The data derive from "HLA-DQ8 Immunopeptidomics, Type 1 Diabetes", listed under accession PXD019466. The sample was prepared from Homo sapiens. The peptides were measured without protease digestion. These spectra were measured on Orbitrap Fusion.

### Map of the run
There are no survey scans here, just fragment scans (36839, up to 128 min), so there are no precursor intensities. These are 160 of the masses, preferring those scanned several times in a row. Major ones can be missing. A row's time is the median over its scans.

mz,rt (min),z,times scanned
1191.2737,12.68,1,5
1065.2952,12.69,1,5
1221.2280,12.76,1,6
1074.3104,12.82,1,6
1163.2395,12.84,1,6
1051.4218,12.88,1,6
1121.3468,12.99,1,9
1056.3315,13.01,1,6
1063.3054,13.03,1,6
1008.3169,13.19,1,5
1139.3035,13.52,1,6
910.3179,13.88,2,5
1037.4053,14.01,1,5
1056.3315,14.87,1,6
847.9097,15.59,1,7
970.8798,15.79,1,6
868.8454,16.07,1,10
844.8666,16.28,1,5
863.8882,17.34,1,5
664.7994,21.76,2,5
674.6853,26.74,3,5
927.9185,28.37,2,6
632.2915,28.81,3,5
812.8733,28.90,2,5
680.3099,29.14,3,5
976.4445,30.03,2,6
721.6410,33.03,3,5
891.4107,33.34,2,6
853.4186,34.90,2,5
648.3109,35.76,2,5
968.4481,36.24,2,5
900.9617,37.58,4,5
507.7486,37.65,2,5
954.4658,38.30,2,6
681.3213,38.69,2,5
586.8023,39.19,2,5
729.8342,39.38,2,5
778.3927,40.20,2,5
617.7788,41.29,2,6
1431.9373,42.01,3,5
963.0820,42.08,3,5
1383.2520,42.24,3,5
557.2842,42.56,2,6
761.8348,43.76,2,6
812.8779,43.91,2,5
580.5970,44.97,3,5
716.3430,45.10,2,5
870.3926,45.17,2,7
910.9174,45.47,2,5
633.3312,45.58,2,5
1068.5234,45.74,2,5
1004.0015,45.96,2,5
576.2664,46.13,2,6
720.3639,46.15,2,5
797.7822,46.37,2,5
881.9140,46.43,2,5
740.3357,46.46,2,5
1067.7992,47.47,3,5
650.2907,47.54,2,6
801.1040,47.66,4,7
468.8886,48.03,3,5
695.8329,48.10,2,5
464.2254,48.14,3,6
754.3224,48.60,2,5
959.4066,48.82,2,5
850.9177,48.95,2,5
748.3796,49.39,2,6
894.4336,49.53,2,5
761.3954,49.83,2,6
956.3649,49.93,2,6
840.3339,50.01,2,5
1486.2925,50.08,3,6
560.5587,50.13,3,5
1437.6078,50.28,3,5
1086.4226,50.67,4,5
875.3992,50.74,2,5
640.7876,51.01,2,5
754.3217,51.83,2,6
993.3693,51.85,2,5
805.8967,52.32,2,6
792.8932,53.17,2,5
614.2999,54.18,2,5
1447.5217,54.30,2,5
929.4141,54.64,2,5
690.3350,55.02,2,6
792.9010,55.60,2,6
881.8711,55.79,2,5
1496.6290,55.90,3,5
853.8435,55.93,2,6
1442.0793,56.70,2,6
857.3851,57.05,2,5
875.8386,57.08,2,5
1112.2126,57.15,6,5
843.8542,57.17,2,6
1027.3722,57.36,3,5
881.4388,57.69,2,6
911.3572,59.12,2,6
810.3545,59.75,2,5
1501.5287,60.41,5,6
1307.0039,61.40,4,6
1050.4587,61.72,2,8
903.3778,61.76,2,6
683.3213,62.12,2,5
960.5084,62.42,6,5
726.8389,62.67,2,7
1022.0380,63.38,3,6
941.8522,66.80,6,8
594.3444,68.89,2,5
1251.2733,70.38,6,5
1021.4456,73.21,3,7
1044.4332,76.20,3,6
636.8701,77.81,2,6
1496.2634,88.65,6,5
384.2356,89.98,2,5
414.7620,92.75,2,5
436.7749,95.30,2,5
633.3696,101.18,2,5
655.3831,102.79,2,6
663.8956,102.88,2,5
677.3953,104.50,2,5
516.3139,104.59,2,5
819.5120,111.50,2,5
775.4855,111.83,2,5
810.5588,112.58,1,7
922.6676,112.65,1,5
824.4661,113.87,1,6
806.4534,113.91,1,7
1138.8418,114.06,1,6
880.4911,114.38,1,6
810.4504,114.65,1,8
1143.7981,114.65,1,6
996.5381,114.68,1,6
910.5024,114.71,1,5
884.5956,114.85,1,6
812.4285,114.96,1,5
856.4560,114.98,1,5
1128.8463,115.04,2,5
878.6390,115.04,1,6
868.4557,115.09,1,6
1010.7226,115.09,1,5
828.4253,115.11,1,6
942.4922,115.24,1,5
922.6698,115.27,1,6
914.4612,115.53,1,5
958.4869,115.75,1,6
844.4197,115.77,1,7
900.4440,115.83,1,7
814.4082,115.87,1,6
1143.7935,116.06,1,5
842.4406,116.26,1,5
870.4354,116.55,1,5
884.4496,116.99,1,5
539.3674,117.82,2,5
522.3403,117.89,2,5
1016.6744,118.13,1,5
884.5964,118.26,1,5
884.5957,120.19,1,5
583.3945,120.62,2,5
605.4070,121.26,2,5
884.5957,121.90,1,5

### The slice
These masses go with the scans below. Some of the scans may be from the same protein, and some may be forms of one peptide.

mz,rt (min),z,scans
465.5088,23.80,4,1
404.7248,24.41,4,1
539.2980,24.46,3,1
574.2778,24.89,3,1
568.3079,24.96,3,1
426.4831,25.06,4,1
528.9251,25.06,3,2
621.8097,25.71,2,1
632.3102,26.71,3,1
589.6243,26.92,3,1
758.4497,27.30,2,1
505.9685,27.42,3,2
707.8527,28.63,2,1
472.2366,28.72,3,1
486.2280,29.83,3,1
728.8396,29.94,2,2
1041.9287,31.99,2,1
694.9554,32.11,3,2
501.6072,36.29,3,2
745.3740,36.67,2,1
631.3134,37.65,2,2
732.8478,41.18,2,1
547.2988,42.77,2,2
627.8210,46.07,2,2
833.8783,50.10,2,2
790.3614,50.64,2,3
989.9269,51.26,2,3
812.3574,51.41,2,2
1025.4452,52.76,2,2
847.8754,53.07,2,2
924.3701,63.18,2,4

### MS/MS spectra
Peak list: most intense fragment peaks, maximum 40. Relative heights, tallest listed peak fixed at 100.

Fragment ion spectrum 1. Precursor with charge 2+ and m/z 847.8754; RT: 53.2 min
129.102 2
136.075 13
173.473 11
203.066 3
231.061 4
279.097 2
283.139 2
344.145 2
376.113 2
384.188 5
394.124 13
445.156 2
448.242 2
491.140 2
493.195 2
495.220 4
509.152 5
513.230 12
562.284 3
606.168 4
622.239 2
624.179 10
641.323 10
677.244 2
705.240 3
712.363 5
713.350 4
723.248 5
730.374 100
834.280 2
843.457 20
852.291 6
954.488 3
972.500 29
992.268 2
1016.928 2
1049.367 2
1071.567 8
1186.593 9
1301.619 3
Plausible peptides:
* DDYDDVEIPANTEKA | 99%
Fragment matches:
  136.075 immonium Y
  203.066 a2
  231.061 b2
  279.097 internal DY
  283.139 internal PAN
  344.145 internal DVE
  376.113 b3-H2O
  384.188 internal PANT
  394.124 b3
  448.242 y4
  491.140 b4-H2O
  493.195 internal YDDV
  509.152 b4
  513.230 internal PANTE
  562.284 y5
  606.168 b5-H2O
  624.179 b5
  641.323 internal PANTEK
  705.240 b6-H2O
  712.363 y7-H2O
  713.350 y7-NH3
  723.248 b6
  730.374 y7
  834.280 b7-H2O
  843.457 y8
  852.291 b7
  954.488 y9-H2O
  972.500 y9
  1071.567 y10
  1186.593 y11
  1301.619 y12

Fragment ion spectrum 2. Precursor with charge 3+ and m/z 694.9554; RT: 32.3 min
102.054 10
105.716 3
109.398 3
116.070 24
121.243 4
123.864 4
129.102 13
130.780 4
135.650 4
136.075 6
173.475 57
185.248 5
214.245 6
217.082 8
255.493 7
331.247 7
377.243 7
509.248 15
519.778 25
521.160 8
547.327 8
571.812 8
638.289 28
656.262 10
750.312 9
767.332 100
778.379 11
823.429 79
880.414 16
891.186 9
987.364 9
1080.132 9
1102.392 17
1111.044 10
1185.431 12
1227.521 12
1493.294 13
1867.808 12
Plausible peptides:
* GPRDDDESDDTLEENRGY | 90%
Fragment matches:
  102.054 immonium E
  136.075 immonium Y
  509.248 y4
  638.289 y5
  656.262 b6
  750.312 y6-NH3
  767.332 y6
  880.414 y7
  987.364 b9
  1102.392 b10
  1185.431 b11-H2O

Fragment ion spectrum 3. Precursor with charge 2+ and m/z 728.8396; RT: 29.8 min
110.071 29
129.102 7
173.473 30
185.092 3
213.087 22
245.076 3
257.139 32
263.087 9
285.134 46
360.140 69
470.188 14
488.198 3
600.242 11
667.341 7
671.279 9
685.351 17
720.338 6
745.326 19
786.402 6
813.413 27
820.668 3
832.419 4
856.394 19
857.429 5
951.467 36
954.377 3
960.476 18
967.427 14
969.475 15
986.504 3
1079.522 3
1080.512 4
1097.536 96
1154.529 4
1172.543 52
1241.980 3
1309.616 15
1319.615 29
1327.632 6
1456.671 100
Plausible peptides:
* HFGEEAGKIQPDE | 99%
Fragment matches:
  110.071 immonium H
  185.092 internal PD-CO
  213.087 internal PD
  245.076 y2-H2O
  257.139 a2
  263.087 y2
  285.134 b2
  360.140 y3
  470.188 y4-H2O
  488.198 y4
  600.242 b5
  671.279 b6
  786.402 y7
  856.394 b8
  857.429 y8
  951.467 b9-H2O
  969.475 b9
  1079.522 b10-H2O
  1080.512 b10-NH3
  1097.536 b10
  1154.529 y11-H2O
  1172.543 y11
  1309.616 b12
  1319.615 y12
  1456.671 p

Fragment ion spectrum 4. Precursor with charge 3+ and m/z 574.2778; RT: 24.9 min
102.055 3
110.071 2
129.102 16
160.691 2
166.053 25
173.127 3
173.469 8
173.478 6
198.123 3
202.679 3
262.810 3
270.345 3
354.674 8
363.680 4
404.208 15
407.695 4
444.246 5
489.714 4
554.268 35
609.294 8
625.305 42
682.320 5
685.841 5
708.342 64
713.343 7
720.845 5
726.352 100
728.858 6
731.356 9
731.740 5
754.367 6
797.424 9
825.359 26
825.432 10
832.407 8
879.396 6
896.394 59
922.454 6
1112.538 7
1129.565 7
Plausible peptides:
* RGPAGDATVASEKESVM[+15.9949] | 99%
Fragment matches:
  102.055 immonium E
  166.053 y1
  354.674 b8-H2O 2+
  363.680 b8 2+
  404.208 b9-H2O 2+
  444.246 internal KESV
  554.268 b6
  609.294 y5
  625.305 b7
  708.342 b8-H2O
  726.352 b8
  728.858 b15 2+
  797.424 a9
  825.359 y7
  825.432 b9
  832.407 y8-CH4SO
  896.394 y8
  1112.538 b12

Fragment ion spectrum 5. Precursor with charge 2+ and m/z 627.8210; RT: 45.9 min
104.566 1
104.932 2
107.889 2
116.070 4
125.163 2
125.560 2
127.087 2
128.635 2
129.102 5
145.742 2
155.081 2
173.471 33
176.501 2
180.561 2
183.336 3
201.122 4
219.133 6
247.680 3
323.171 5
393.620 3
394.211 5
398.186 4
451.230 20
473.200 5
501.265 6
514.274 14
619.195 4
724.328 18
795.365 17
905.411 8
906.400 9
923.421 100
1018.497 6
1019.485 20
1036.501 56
Plausible peptides:
* GPPAQGSEAQLIS | 99%
Fragment matches:
  127.087 a2
  155.081 b2
  201.122 y2-H2O
  219.133 y2
  323.171 b4
  394.211 internal PPAQ
  451.230 b5
  724.328 b8
  795.365 b9
  905.411 b10-H2O
  906.400 b10-NH3
  923.421 b10
  1018.497 b11-H2O
  1019.485 b11-NH3
  1036.501 b11

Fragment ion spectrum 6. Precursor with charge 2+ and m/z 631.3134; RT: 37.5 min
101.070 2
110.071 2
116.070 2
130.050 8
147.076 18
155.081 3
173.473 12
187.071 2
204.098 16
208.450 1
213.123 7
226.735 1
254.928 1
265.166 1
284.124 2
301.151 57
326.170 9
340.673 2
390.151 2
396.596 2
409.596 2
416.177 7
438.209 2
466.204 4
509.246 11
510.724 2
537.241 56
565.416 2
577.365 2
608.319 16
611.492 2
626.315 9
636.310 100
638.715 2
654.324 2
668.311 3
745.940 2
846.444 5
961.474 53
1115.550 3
Plausible peptides:
* VGGDHAVPLDPGQ | 99%
Fragment matches:
  101.070 immonium Q
  110.071 immonium H
  130.050 y1-NH3
  147.076 y1
  155.081 internal PG
  187.071 y2-NH3
  204.098 y2
  284.124 y3-NH3
  301.151 y3
  326.170 internal PLD
  416.177 y4
  438.209 a5
  466.204 b5
  509.246 a6
  537.241 b6
  608.319 a7
  626.315 y6
  636.310 b7
  846.444 b9
  961.474 b10
  1115.550 b12

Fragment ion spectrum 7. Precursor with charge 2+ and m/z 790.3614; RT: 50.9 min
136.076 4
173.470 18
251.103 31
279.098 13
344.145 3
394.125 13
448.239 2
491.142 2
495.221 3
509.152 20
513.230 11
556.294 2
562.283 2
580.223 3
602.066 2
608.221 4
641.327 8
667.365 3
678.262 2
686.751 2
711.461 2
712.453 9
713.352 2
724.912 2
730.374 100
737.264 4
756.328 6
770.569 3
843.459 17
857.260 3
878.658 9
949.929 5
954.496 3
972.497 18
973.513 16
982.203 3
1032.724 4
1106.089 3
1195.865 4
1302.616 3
Relative to scan 1, the neutral mass is about 115.03 Da lighter. Shared peaks include scan 1's y4, y5, y7, y8 and y9. Moved by the same mass: scan 1's b3 to 279.098 (b2 here), b4 to 394.125 (b3 here), b5 to 509.152 (b4 here), b6 to 608.221 (b5 here), b7 to 737.264 (b6 here).
Plausible peptides:
* DYDDVEIPANTEKA | 99%
Fragment matches:
  136.076 immonium Y
  251.103 a2
  279.098 b2
  344.145 internal DVE
  394.125 b3
  448.239 y4
  491.142 b4-H2O
  509.152 b4
  513.230 internal PANTE
  562.283 y5
  580.223 a5
  608.221 b5
  641.327 internal PANTEK
  713.352 y7-NH3
  730.374 y7
  737.264 b6
  843.459 y8
  954.496 y9-H2O
  972.497 y9

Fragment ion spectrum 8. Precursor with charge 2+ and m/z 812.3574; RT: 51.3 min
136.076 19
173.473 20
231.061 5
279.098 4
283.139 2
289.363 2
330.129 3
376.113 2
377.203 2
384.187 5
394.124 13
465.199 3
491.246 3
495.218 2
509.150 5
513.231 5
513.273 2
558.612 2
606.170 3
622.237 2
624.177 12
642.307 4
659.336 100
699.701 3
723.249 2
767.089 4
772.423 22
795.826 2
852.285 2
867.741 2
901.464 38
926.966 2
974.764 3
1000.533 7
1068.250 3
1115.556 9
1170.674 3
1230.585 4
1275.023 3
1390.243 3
Compared with scan 1, this peptide measures about 71.04 Da lighter. Recurring here: that scan's b2, b3, b4, b5, b6 and b7. Moved by the same mass: that scan's y4 to 377.203 (y3 here), y5 to 491.246 (y4 here), y7 to 659.336 (y6 here), y8 to 772.423 (y7 here), y9 to 901.464 (y8 here).
Plausible peptides:
* DDYDDVEIPANTEK | 99%
Fragment matches:
  136.076 immonium Y
  231.061 b2
  279.098 internal DY
  283.139 internal PAN
  330.129 internal DDV
  376.113 b3-H2O
  377.203 y3
  384.187 internal PANT
  394.124 b3
  491.246 y4
  509.150 b4
  513.231 internal PANTE
  606.170 b5-H2O
  624.177 b5
  642.307 y6-NH3
  659.336 y6
  723.249 b6
  772.423 y7
  852.285 b7
  901.464 y8
  1000.533 y9
  1115.556 y10
  1230.585 y11

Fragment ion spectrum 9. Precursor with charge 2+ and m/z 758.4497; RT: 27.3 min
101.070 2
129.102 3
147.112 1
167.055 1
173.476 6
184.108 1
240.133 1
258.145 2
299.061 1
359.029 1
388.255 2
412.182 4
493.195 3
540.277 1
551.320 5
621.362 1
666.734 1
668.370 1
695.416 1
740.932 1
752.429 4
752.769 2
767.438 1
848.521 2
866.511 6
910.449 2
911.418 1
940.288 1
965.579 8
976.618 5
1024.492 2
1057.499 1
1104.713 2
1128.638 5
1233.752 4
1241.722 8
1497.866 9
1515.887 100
Plausible peptides:
* GPQEKKVVVYLQK | 99%
Fragment matches:
  101.070 immonium Q
  129.102 y1-H2O
  147.112 y1
  258.145 y2-NH3
  388.255 y3
  412.182 b4
  540.277 b5
  551.320 y4
  621.362 b11 2+
  668.370 b6
  767.438 b7
  848.521 y7
  866.511 b8
  965.579 b9
  976.618 y8
  1104.713 y9
  1128.638 b10
  1233.752 y10
  1241.722 b11
  1515.887 p

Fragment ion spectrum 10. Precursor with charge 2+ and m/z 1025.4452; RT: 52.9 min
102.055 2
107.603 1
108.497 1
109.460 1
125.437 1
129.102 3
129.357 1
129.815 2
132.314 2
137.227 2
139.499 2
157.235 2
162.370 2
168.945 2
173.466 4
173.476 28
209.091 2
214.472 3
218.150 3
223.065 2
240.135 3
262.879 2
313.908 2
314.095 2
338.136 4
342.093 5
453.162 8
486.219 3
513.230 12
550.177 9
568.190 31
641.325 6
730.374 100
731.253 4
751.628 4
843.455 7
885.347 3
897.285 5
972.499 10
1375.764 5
Against scan 1, the neutral mass is about 355.14 Da heavier. Shared peaks include that scan's y7, y8 and y9.
Plausible peptides:
* EPEDDYDDVEIPANTEKA | 60%
Fragment matches:
  102.055 a1
  209.091 b2-H2O
  218.150 y2
  338.136 b3-H2O
  453.162 b4-H2O
  513.230 internal PANTE
  568.190 b5-H2O
  641.325 internal PANTEK
  730.374 y7
  731.253 b6-H2O
  843.455 y8
  972.499 y9

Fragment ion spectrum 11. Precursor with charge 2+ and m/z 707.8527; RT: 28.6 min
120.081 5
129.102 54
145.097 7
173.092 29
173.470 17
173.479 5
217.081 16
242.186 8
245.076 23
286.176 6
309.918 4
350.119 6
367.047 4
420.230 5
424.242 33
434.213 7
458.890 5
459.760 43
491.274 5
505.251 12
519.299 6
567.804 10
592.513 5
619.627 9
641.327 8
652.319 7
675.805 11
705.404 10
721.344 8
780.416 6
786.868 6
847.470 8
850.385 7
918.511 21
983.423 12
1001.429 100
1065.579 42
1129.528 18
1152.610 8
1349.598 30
Plausible peptides:
* TALKPGHAAAFSED | 99%
Fragment matches:
  120.081 immonium F
  145.097 a2
  173.092 b2
  217.081 internal SE
  242.186 internal LK
  245.076 y2-H2O
  286.176 b3
  350.119 y3
  424.242 b9 2+
  434.213 internal PGHAA
  459.760 b10 2+
  505.251 internal PGHAAA
  567.804 b12-H2O 2+
  641.327 b13 2+
  705.404 b7
  847.470 b9
  918.511 b10
  983.423 y10-H2O
  1001.429 y10
  1065.579 b11
  1129.528 y11
  1152.610 b12

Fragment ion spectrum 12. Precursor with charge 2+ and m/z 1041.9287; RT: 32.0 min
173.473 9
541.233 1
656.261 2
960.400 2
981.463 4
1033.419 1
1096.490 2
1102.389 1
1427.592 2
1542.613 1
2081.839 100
Plausible peptides:
* GPRDDDESDDTLEENRGY | 60%
Fragment matches:
  541.233 b5
  656.261 b6
  981.463 y8
  1033.419 p-NH3 2+
  1096.490 y9
  1102.389 b10
  1427.592 y12
  1542.613 y13

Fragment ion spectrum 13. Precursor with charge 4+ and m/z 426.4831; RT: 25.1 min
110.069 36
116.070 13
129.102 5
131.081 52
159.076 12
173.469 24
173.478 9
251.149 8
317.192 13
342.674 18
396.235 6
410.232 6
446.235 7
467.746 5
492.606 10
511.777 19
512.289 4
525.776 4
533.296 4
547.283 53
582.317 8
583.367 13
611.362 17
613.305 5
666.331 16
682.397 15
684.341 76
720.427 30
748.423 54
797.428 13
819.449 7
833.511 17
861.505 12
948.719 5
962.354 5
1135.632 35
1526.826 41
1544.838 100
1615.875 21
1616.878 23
Plausible peptides:
* SAGQRLGVHLHTEARA | 99%
Fragment matches:
  110.069 immonium H
  131.081 a2
  159.076 b2
  251.149 internal HL
  317.192 y3
  342.674 y6 2+
  446.235 y4
  467.746 y8 2+
  547.283 y5
  666.331 y6-H2O
  684.341 y6
  797.428 y7
  1526.826 y14-H2O
  1544.838 y14
  1615.875 y15
  1616.878 y15 isotope

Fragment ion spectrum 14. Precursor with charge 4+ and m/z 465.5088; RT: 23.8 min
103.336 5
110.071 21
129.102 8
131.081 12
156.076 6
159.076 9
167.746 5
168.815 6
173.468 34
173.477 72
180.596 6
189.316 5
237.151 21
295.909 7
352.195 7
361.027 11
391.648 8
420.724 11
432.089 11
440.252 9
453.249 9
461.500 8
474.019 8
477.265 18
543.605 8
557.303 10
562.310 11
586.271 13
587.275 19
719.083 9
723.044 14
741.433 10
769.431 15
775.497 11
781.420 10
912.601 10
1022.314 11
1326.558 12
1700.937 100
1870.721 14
Relative to scan 13, the neutral mass is about 156.10 Da heavier. The peaks in common include scan 13's b2. Moved by the same mass, divided by the ion's charge: that scan's y6 2+ to 420.724 (y7 2+ here), y14 to 1700.937 (y15 here).
Plausible peptides:
* SAGQRLGVHLHTEARAR | 90%
Fragment matches:
  110.071 immonium H
  131.081 a2
  159.076 b2
  237.151 y4 2+
  352.195 y6 2+
  420.724 y7 2+
  477.265 y8 2+
  562.310 b16 3+
  741.433 a8
  769.431 b8
  1700.937 y15

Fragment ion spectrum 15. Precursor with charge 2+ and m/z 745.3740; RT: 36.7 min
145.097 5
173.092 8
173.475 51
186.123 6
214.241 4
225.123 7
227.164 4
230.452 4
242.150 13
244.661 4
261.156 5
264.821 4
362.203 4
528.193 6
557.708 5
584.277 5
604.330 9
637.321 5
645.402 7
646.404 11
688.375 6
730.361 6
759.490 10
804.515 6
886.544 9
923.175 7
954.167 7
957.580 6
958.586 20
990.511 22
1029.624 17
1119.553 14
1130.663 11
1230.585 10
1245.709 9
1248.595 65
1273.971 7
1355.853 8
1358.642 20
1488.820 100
Plausible peptides:
* IQEEGTEVELTGKG | 90%
Fragment matches:
  186.123 y2-H2O
  225.123 b2-NH3
  242.150 b2
  261.156 y3
  362.203 y4
  604.330 y6
  990.511 y10
  1119.553 y11
  1230.585 y12-H2O
  1248.595 y12
  1358.642 y13-H2O

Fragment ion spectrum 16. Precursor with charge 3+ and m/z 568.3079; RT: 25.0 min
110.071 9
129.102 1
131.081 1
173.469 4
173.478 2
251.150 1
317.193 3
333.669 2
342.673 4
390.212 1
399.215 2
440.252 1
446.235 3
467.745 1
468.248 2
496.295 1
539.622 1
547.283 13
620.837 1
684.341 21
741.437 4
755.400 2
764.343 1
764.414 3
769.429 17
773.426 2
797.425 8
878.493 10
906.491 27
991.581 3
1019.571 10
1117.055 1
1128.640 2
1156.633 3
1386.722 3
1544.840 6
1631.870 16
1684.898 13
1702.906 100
Same neutral mass as scan 13, in a different charge state and at about the same time. The peaks in common include scan 13's y3, y4, y5, y6, y6 2+, y7, y8 2+ and y14.
Plausible peptides:
* SAGQRLGVHLHTEARA | 90%
Fragment matches:
  110.071 immonium H
  131.081 a2
  251.150 internal HL
  317.193 y3
  333.669 y6-H2O 2+
  342.673 y6 2+
  390.212 y7-H2O 2+
  399.215 y7 2+
  446.235 y4
  467.745 y8 2+
  547.283 y5
  684.341 y6
  741.437 a8
  764.414 y14-NH3 2+
  769.429 b8
  797.425 y7
  878.493 a9
  906.491 b9
  991.581 a10
  1019.571 b10
  1128.640 a11
  1156.633 b11
  1386.722 b13
  1544.840 y14
  1702.906 p

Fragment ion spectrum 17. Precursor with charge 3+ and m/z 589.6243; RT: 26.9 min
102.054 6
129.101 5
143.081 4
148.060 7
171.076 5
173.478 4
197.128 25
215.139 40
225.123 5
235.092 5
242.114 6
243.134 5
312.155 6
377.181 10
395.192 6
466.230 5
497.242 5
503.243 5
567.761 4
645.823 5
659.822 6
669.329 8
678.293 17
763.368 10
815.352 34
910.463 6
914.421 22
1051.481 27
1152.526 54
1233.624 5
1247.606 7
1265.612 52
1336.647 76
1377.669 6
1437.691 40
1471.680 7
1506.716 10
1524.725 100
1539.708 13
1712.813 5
Plausible peptides:
* ELSTAITHVHKEEGSE | 99%
Fragment matches:
  102.054 a1
  148.060 y1
  215.139 a2
  225.123 b2-H2O
  235.092 y2
  243.134 b2
  312.155 b3-H2O
  567.761 y10-H2O 2+
  659.822 y12-H2O 2+
  678.293 y6
  815.352 y7
  914.421 y8
  1051.481 y9
  1152.526 y10
  1247.606 y11-H2O
  1265.612 y11
  1336.647 y12
  1437.691 y13
  1506.716 y14-H2O
  1524.725 y14

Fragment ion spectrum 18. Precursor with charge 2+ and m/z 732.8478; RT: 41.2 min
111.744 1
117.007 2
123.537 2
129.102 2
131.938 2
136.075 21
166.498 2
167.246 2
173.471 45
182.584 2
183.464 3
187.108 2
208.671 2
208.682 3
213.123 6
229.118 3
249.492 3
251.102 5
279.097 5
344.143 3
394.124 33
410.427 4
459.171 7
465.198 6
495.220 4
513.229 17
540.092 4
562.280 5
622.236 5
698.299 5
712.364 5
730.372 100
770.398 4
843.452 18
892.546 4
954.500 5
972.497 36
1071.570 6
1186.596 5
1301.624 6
Against scan 7, the neutral mass is about 115.03 Da lighter. Shared peaks include that scan's y5, y7, y8 and y9. Moved by the same mass: that scan's b3 to 279.097 (b2 here), b4 to 394.124 (b3 here), b6 to 622.236 (b5 here).
Plausible peptides:
* YDDVEIPANTEKA | 99%
Fragment matches:
  136.075 immonium Y
  229.118 internal VE
  251.102 a2
  279.097 b2
  344.143 internal DVE
  394.124 b3
  459.171 internal DDVE
  513.229 internal PANTE
  562.280 y5
  622.236 b5
  712.364 y7-H2O
  730.372 y7
  843.452 y8
  954.500 y9-H2O
  972.497 y9
  1071.570 y10
  1186.596 y11
  1301.624 y12

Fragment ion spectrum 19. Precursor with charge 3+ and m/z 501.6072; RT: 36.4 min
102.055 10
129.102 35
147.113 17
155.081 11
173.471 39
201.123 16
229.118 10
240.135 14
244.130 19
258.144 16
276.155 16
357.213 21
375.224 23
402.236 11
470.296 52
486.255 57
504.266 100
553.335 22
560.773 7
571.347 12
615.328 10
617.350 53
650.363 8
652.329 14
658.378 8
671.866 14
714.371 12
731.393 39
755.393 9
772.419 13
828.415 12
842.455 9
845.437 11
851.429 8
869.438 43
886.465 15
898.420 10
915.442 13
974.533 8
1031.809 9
Plausible peptides: not identified

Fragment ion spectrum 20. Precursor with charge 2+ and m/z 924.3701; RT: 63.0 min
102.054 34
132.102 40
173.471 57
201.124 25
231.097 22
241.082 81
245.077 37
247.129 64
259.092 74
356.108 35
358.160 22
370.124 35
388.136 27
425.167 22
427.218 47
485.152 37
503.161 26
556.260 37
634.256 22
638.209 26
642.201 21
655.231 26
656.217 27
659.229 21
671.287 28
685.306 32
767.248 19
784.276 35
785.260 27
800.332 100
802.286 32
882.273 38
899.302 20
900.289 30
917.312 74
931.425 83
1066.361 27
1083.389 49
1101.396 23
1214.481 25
Plausible peptides:
* EEADNNEDPSIEEEDL | 90%
Fragment matches:
  102.054 a1
  132.102 y1
  201.124 internal SI
  231.097 a2
  241.082 b2-H2O
  245.077 internal ED
  247.129 y2
  259.092 b2
  358.160 y3-H2O
  370.124 internal EEE-H2O
  388.136 internal EEE
  427.218 internal PSIE
  503.161 internal EEED
  556.260 internal PSIEE
  634.256 y5
  655.231 b6-H2O
  656.217 b6-NH3
  685.306 internal PSIEEE
  784.276 b7-H2O
  785.260 b7-NH3
  802.286 b7
  899.302 b8-H2O
  900.289 b8-NH3
  917.312 b8
  931.425 y8
  1083.389 b10-H2O
  1101.396 b10
  1214.481 b11

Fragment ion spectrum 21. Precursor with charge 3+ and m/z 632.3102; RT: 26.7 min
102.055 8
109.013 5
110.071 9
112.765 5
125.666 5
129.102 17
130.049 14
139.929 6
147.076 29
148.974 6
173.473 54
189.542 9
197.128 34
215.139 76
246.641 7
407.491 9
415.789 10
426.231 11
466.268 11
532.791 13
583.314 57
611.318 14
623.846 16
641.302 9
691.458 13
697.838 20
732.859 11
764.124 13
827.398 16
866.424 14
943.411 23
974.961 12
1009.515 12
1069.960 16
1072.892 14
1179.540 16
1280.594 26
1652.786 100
Relative to scan 17, this peptide measures about 128.06 Da heavier. Moved by the same mass: that scan's y7 to 943.411 (y8 here), y9 to 1179.540 (y10 here), y10 to 1280.594 (y11 here), y14 to 1652.786 (y15 here).
Plausible peptides:
* ELSTAITHVHKEEGSEQ | 90%
Fragment matches:
  102.055 a1
  110.071 immonium H
  130.049 y1-NH3
  147.076 y1
  215.139 a2
  732.859 y13 2+
  943.411 y8
  1179.540 y10
  1280.594 y11
  1652.786 y15

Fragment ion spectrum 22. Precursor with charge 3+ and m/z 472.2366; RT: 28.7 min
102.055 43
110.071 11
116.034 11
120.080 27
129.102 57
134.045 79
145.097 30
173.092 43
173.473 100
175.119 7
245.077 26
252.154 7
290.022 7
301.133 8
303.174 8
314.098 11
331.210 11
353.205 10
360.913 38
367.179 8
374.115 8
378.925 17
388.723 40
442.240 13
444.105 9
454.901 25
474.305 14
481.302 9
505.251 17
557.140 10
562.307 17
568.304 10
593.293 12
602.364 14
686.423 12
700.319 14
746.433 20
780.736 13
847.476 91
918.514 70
Same neutral mass as scan 11, at another charge and at about the same time. Recurring here: that scan's b2, b9 and b10.
Plausible peptides:
* TALKPGHAAAFSED | 90%
Fragment matches:
  102.055 immonium E
  110.071 immonium H
  116.034 y1-H2O
  120.080 immonium F
  134.045 y1
  145.097 a2
  173.092 b2
  245.077 y2-H2O
  353.205 b7 2+
  388.723 b8 2+
  505.251 internal PGHAAA
  847.476 b9
  918.514 b10

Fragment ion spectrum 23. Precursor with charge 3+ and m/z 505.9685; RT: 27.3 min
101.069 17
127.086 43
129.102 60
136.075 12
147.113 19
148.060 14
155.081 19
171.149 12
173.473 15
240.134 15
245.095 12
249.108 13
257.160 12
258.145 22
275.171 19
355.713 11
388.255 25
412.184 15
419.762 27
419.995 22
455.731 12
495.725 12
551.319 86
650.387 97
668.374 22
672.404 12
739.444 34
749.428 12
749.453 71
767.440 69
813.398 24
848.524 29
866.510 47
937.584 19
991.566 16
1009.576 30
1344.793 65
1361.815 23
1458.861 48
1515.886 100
Same neutral mass as scan 9, at another charge and at about the same time. Recurring here: scan 9's b4, b6, b7, b8, y1, y3, y4 and y7.
Plausible peptides:
* GPQEKKVVVYLQK | 99%
Fragment matches:
  127.086 a2
  129.102 y1-H2O
  136.075 immonium Y
  147.113 y1
  155.081 b2
  257.160 y2-H2O
  258.145 y2-NH3
  275.171 y2
  388.255 y3
  412.184 b4
  551.319 y4
  650.387 y5
  668.374 b6
  672.404 y11-H2O 2+
  739.444 a7
  749.428 b7-H2O
  749.453 y6
  767.440 b7
  848.524 y7
  866.510 b8
  1344.793 y11-NH3
  1361.815 y11
  1458.861 y12
  1515.886 p

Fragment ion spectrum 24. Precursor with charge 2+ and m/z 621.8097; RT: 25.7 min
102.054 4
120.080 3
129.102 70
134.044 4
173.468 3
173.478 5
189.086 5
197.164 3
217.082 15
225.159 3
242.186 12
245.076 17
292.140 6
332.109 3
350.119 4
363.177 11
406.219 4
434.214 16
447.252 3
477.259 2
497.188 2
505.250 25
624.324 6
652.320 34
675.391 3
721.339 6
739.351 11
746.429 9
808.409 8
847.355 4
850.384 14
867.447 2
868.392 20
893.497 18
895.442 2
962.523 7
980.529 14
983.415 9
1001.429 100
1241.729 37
Against scan 22, this peptide measures about 172.08 Da lighter. The peaks in common include scan 22's y1. Moved by the same mass: scan 22's b9 to 675.391 (b7 here), b10 to 746.429 (b8 here).
Plausible peptides:
* LKPGHAAAFSED | 98%
Fragment matches:
  102.054 immonium E
  120.080 immonium F
  134.044 y1
  189.086 internal SE-CO
  217.082 internal SE
  225.159 b2-NH3
  242.186 b2
  245.076 y2-H2O
  292.140 internal PGH
  332.109 y3-H2O
  350.119 y3
  363.177 internal PGHA
  434.214 internal PGHAA
  447.252 b9 2+
  497.188 y4
  505.250 internal PGHAAA
  675.391 b7
  746.429 b8
  847.355 y8
  893.497 b9
  962.523 b10-H2O
  980.529 b10
  983.415 y10-H2O
  1001.429 y10

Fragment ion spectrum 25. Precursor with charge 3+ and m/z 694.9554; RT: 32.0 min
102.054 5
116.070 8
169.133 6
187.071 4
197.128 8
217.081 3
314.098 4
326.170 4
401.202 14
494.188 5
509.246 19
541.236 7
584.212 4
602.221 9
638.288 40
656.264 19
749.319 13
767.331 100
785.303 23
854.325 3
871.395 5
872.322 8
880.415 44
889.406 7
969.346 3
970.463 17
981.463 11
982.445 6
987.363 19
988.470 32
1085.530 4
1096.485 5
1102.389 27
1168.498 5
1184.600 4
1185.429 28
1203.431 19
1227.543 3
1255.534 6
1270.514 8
The same precursor as scan 2 and at about the same time. Shared peaks include that scan's b6, b9, b10, y4, y5, y6 and y7.
Plausible peptides:
* GPRDDDESDDTLEENRGY | 99%
Fragment matches:
  102.054 immonium E
  217.081 internal ES
  494.188 b9 2+
  509.246 y4
  541.236 b5
  602.221 b11 2+
  638.288 y5
  656.264 b6
  749.319 y6-H2O
  767.331 y6
  785.303 b7
  854.325 b8-H2O
  880.415 y7
  969.346 b9-H2O
  981.463 y8
  987.363 b9
  1096.485 y9
  1102.389 b10
  1185.429 b11-H2O
  1203.431 b11

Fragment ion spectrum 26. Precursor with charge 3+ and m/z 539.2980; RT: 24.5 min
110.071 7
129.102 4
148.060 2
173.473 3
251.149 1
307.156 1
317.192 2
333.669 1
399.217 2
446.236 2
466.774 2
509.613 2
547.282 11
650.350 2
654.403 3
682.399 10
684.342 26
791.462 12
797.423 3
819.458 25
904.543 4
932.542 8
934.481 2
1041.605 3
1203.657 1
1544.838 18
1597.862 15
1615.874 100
Relative to scan 16, this peptide measures about 87.03 Da lighter. Shared peaks include scan 16's y3, y4, y5, y6, y7, y7 2+ and y14. Shifted by that mass: that scan's b8 to 682.399 (b7 here), b9 to 819.458 (b8 here), b10 to 932.542 (b9 here).
Plausible peptides:
* AGQRLGVHLHTEARA | 99%
Fragment matches:
  110.071 immonium H
  251.149 internal HL
  317.192 y3
  333.669 y6-H2O 2+
  399.217 y7 2+
  446.236 y4
  466.774 b9 2+
  547.282 y5
  650.350 b12 2+
  654.403 a7
  682.399 b7
  684.342 y6
  791.462 a8
  797.423 y7
  819.458 b8
  904.543 a9
  932.542 b9
  934.481 y8
  1203.657 y11
  1544.838 y14
  1615.874 p

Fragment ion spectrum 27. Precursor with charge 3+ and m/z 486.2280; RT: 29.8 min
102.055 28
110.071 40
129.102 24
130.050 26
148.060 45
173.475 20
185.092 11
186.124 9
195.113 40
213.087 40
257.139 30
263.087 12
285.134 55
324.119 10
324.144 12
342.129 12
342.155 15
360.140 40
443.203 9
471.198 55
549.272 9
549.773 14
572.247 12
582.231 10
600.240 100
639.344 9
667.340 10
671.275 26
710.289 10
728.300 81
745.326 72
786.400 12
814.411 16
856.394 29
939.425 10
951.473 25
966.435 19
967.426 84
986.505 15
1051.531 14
Same neutral mass as scan 3, in a different charge state and at about the same time. The peaks in common include that scan's b2, b5, b6, b8, y2, y3 and y7.
Plausible peptides:
* HFGEEAGKIQPDE | 99%
Fragment matches:
  102.055 immonium E
  110.071 immonium H
  130.050 y1-H2O
  148.060 y1
  185.092 internal PD-CO
  186.124 internal GK
  213.087 internal PD
  257.139 a2
  263.087 y2
  285.134 b2
  324.144 b3-H2O
  342.129 y3-H2O
  342.155 b3
  360.140 y3
  443.203 a4
  471.198 b4
  549.272 b10 2+
  572.247 a5
  582.231 b5-H2O
  600.240 b5
  671.275 b6
  710.289 b7-H2O
  728.300 b7
  786.400 y7
  856.394 b8
  951.473 b9-H2O

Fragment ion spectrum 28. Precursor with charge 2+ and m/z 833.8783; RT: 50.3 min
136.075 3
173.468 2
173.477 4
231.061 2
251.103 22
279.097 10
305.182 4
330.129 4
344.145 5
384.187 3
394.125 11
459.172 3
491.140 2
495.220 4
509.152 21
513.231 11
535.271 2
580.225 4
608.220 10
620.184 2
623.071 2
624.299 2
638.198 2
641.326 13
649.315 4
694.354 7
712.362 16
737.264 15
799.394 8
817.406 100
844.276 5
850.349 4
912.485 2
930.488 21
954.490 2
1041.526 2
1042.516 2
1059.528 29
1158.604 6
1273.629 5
Relative to scan 7, the neutral mass is about 87.03 Da heavier. The peaks in common include that scan's b2, b3, b4, b5 and b6. Moved by the same mass: that scan's y4 to 535.271 (y5 here), y5 to 649.315 (y6 here), y7 to 817.406 (y8 here), y8 to 930.488 (y9 here), y9 to 1059.528 (y10 here).
Plausible peptides:
* DYDDVEIPANTEKAS | 99%
Fragment matches:
  136.075 immonium Y
  231.061 internal DD
  251.103 a2
  279.097 b2
  305.182 y3
  330.129 internal DDV
  344.145 internal DVE
  384.187 internal PANT
  394.125 b3
  459.172 internal DDVE
  491.140 b4-H2O
  509.152 b4
  513.231 internal PANTE
  535.271 y5
  580.225 a5
  608.220 b5
  641.326 internal PANTEK
  649.315 y6
  737.264 b6
  799.394 y8-H2O
  817.406 y8
  850.349 b7
  912.485 y9-H2O
  930.488 y9
  1041.526 y10-H2O
  1059.528 y10
  1158.604 y11
  1273.629 y12

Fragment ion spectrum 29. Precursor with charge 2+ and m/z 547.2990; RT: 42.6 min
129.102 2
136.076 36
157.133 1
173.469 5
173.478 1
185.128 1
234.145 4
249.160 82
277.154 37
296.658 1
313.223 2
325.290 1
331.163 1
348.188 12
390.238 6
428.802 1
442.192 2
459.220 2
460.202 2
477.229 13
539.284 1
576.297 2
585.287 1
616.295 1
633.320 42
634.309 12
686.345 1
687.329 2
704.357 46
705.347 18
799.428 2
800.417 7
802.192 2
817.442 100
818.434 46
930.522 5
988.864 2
Plausible peptides:
* YILLGGSDKQ | 90%
* YLIQSTGPKS | 5%
The evidence is split between these peptides.
Fragment matches for the leading candidate:
  136.076 immonium Y
  249.160 a2
  277.154 b2
  331.163 internal SDK
  390.238 b3
  459.220 y4-H2O
  460.202 y4-NH3
  477.229 y4
  686.345 y7-H2O
  687.329 y7-NH3
  704.357 y7
  799.428 y8-H2O
  800.417 y8-NH3
  817.442 y8
  930.522 y9

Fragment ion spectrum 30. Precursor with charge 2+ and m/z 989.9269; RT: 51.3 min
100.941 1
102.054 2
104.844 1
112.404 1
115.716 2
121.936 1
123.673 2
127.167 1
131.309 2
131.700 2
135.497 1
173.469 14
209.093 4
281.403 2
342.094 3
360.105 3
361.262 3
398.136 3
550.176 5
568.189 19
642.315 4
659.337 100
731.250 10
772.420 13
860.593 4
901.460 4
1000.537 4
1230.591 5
Relative to scan 8, this peptide measures about 355.14 Da heavier. Shared peaks include that scan's y6, y7, y8, y9 and y11.
Plausible peptides:
* EPEDDYDDVEIPANTEK | 90%
Fragment matches:
  102.054 a1
  209.093 b2-H2O
  342.094 internal EDD-H2O
  360.105 internal EDD
  568.189 b5-H2O
  642.315 y6-NH3
  659.337 y6
  731.250 b6-H2O
  772.420 y7
  901.460 y8
  1000.537 y9
  1230.591 y11

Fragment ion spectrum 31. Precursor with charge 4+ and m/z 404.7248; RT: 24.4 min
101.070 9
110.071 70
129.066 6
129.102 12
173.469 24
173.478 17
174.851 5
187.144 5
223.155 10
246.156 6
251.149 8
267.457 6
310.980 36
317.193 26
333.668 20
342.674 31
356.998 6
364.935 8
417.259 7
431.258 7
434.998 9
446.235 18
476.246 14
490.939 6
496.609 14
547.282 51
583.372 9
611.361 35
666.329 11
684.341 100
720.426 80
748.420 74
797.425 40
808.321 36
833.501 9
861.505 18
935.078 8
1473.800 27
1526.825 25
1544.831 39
Same neutral mass as scan 26, in a different charge state and at about the same time. Shared peaks include that scan's y3, y4, y5, y6, y7 and y14.
Plausible peptides:
* AGQRLGVHLHTEARA | 99%
Fragment matches:
  101.070 a2
  110.071 immonium H
  129.066 b2
  223.155 internal HL-CO
  246.156 y2
  251.149 internal HL
  317.193 y3
  333.668 y6-H2O 2+
  342.674 y6 2+
  446.235 y4
  496.609 y13 3+
  547.282 y5
  666.329 y6-H2O
  684.341 y6
  797.425 y7
  1526.825 b14
  1544.831 y14

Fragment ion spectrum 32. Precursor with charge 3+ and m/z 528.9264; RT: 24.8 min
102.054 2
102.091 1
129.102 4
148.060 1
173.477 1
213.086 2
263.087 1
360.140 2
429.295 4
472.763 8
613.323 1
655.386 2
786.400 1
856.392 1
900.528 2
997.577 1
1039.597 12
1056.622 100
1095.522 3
Relative to scan 3, this peptide measures about 128.09 Da heavier. The peaks in common include scan 3's y2, y3 and y7.
Plausible peptides:
* KHFGEEAGKIQPDE | 90%
Fragment matches:
  102.054 immonium E
  148.060 y1
  263.087 y2
  360.140 y3
  613.323 b11 2+
  786.400 y7
  856.392 b8

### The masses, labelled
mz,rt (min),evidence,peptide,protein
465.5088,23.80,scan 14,SAGQRLGVHLHTEARAR,TNFSF9
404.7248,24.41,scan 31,AGQRLGVHLHTEARA,TNFSF9
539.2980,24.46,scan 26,AGQRLGVHLHTEARA,TNFSF9
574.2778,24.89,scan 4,RGPAGDATVASEKESVM[+15.9949],SLC1A5
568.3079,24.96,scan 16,SAGQRLGVHLHTEARA,TNFSF9
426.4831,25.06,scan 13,SAGQRLGVHLHTEARA,TNFSF9
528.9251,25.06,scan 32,KHFGEEAGKIQPDE,DAAM1
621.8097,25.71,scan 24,LKPGHAAAFSED,GLT8D1
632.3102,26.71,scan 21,ELSTAITHVHKEEGSEQ,MCFD2
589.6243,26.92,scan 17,ELSTAITHVHKEEGSE,MCFD2
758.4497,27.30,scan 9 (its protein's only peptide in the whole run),GPQEKKVVVYLQK,CTSC (rests on one peptide)
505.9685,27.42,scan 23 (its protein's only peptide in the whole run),GPQEKKVVVYLQK,CTSC (rests on one peptide)
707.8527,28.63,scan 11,TALKPGHAAAFSED,GLT8D1
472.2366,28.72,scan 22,TALKPGHAAAFSED,GLT8D1
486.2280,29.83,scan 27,HFGEEAGKIQPDE,DAAM1
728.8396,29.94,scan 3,HFGEEAGKIQPDE,DAAM1
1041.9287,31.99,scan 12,GPRDDDESDDTLEENRGY (uncertain),"KCT2 (or a close relative), if the peptide is right"
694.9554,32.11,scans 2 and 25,GPRDDDESDDTLEENRGY,KCT2 (or a close relative)
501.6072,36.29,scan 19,no label,-
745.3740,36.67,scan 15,IQEEGTEVELTGKG,"A2M of Bos taurus, a contaminant"
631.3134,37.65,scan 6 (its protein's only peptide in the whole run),VGGDHAVPLDPGQ,SNX11 (rests on one peptide)
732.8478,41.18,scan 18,YDDVEIPANTEKA,SCIMP
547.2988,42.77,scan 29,YILLGGSDKQ,-
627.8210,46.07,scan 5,GPPAQGSEAQLIS,HGS
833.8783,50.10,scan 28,DYDDVEIPANTEKAS,SCIMP
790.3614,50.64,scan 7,DYDDVEIPANTEKA,SCIMP
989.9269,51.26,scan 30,EPEDDYDDVEIPANTEK,SCIMP
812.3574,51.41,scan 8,DDYDDVEIPANTEK,SCIMP
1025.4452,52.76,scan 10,EPEDDYDDVEIPANTEKA (uncertain),"SCIMP, if the peptide is right"
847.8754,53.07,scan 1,DDYDDVEIPANTEKA,SCIMP
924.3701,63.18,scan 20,EEADNNEDPSIEEEDL,KCT2 (or a close relative)

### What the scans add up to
- Scans 1, 7, 8, 18, 28 and 30: 6 peptides of SLP adapter and CSK-interacting membrane protein (SCIMP, Q6UWF3). These scans cover residues 126-144 of its 145 residues. Scan 10 may belong here too.
- Scans 2, 20 and 25: 2 peptides of Keratinocyte-associated transmembrane protein 2 (KCT2, Q8NC54). These scans cover residues 114-129 and 158-175 of its 265 residues. Scan 12 may belong here too.
- Scans 3, 27 and 32: 2 peptides of Disheveled-associated activator of morphogenesis 1 (DAAM1, Q9Y4D1). These scans cover residues 958-971 of its 1078 residues.
- Scans 11, 22 and 24: 2 peptides of Glycosyltransferase 8 domain-containing protein 1 (GLT8D1, Q68CQ7). These scans cover residues 186-199 of its 371 residues.
- Scans 13, 14, 16, 26 and 31: 3 peptides of Tumor necrosis factor ligand superfamily member 9 (TNFSF9, P41273). These scans cover residues 207-223 of its 254 residues.
- Scans 17 and 21: 2 peptides of Multiple coagulation factor deficiency protein 2 (MCFD2, Q8NI22). These scans cover residues 92-108 of its 146 residues.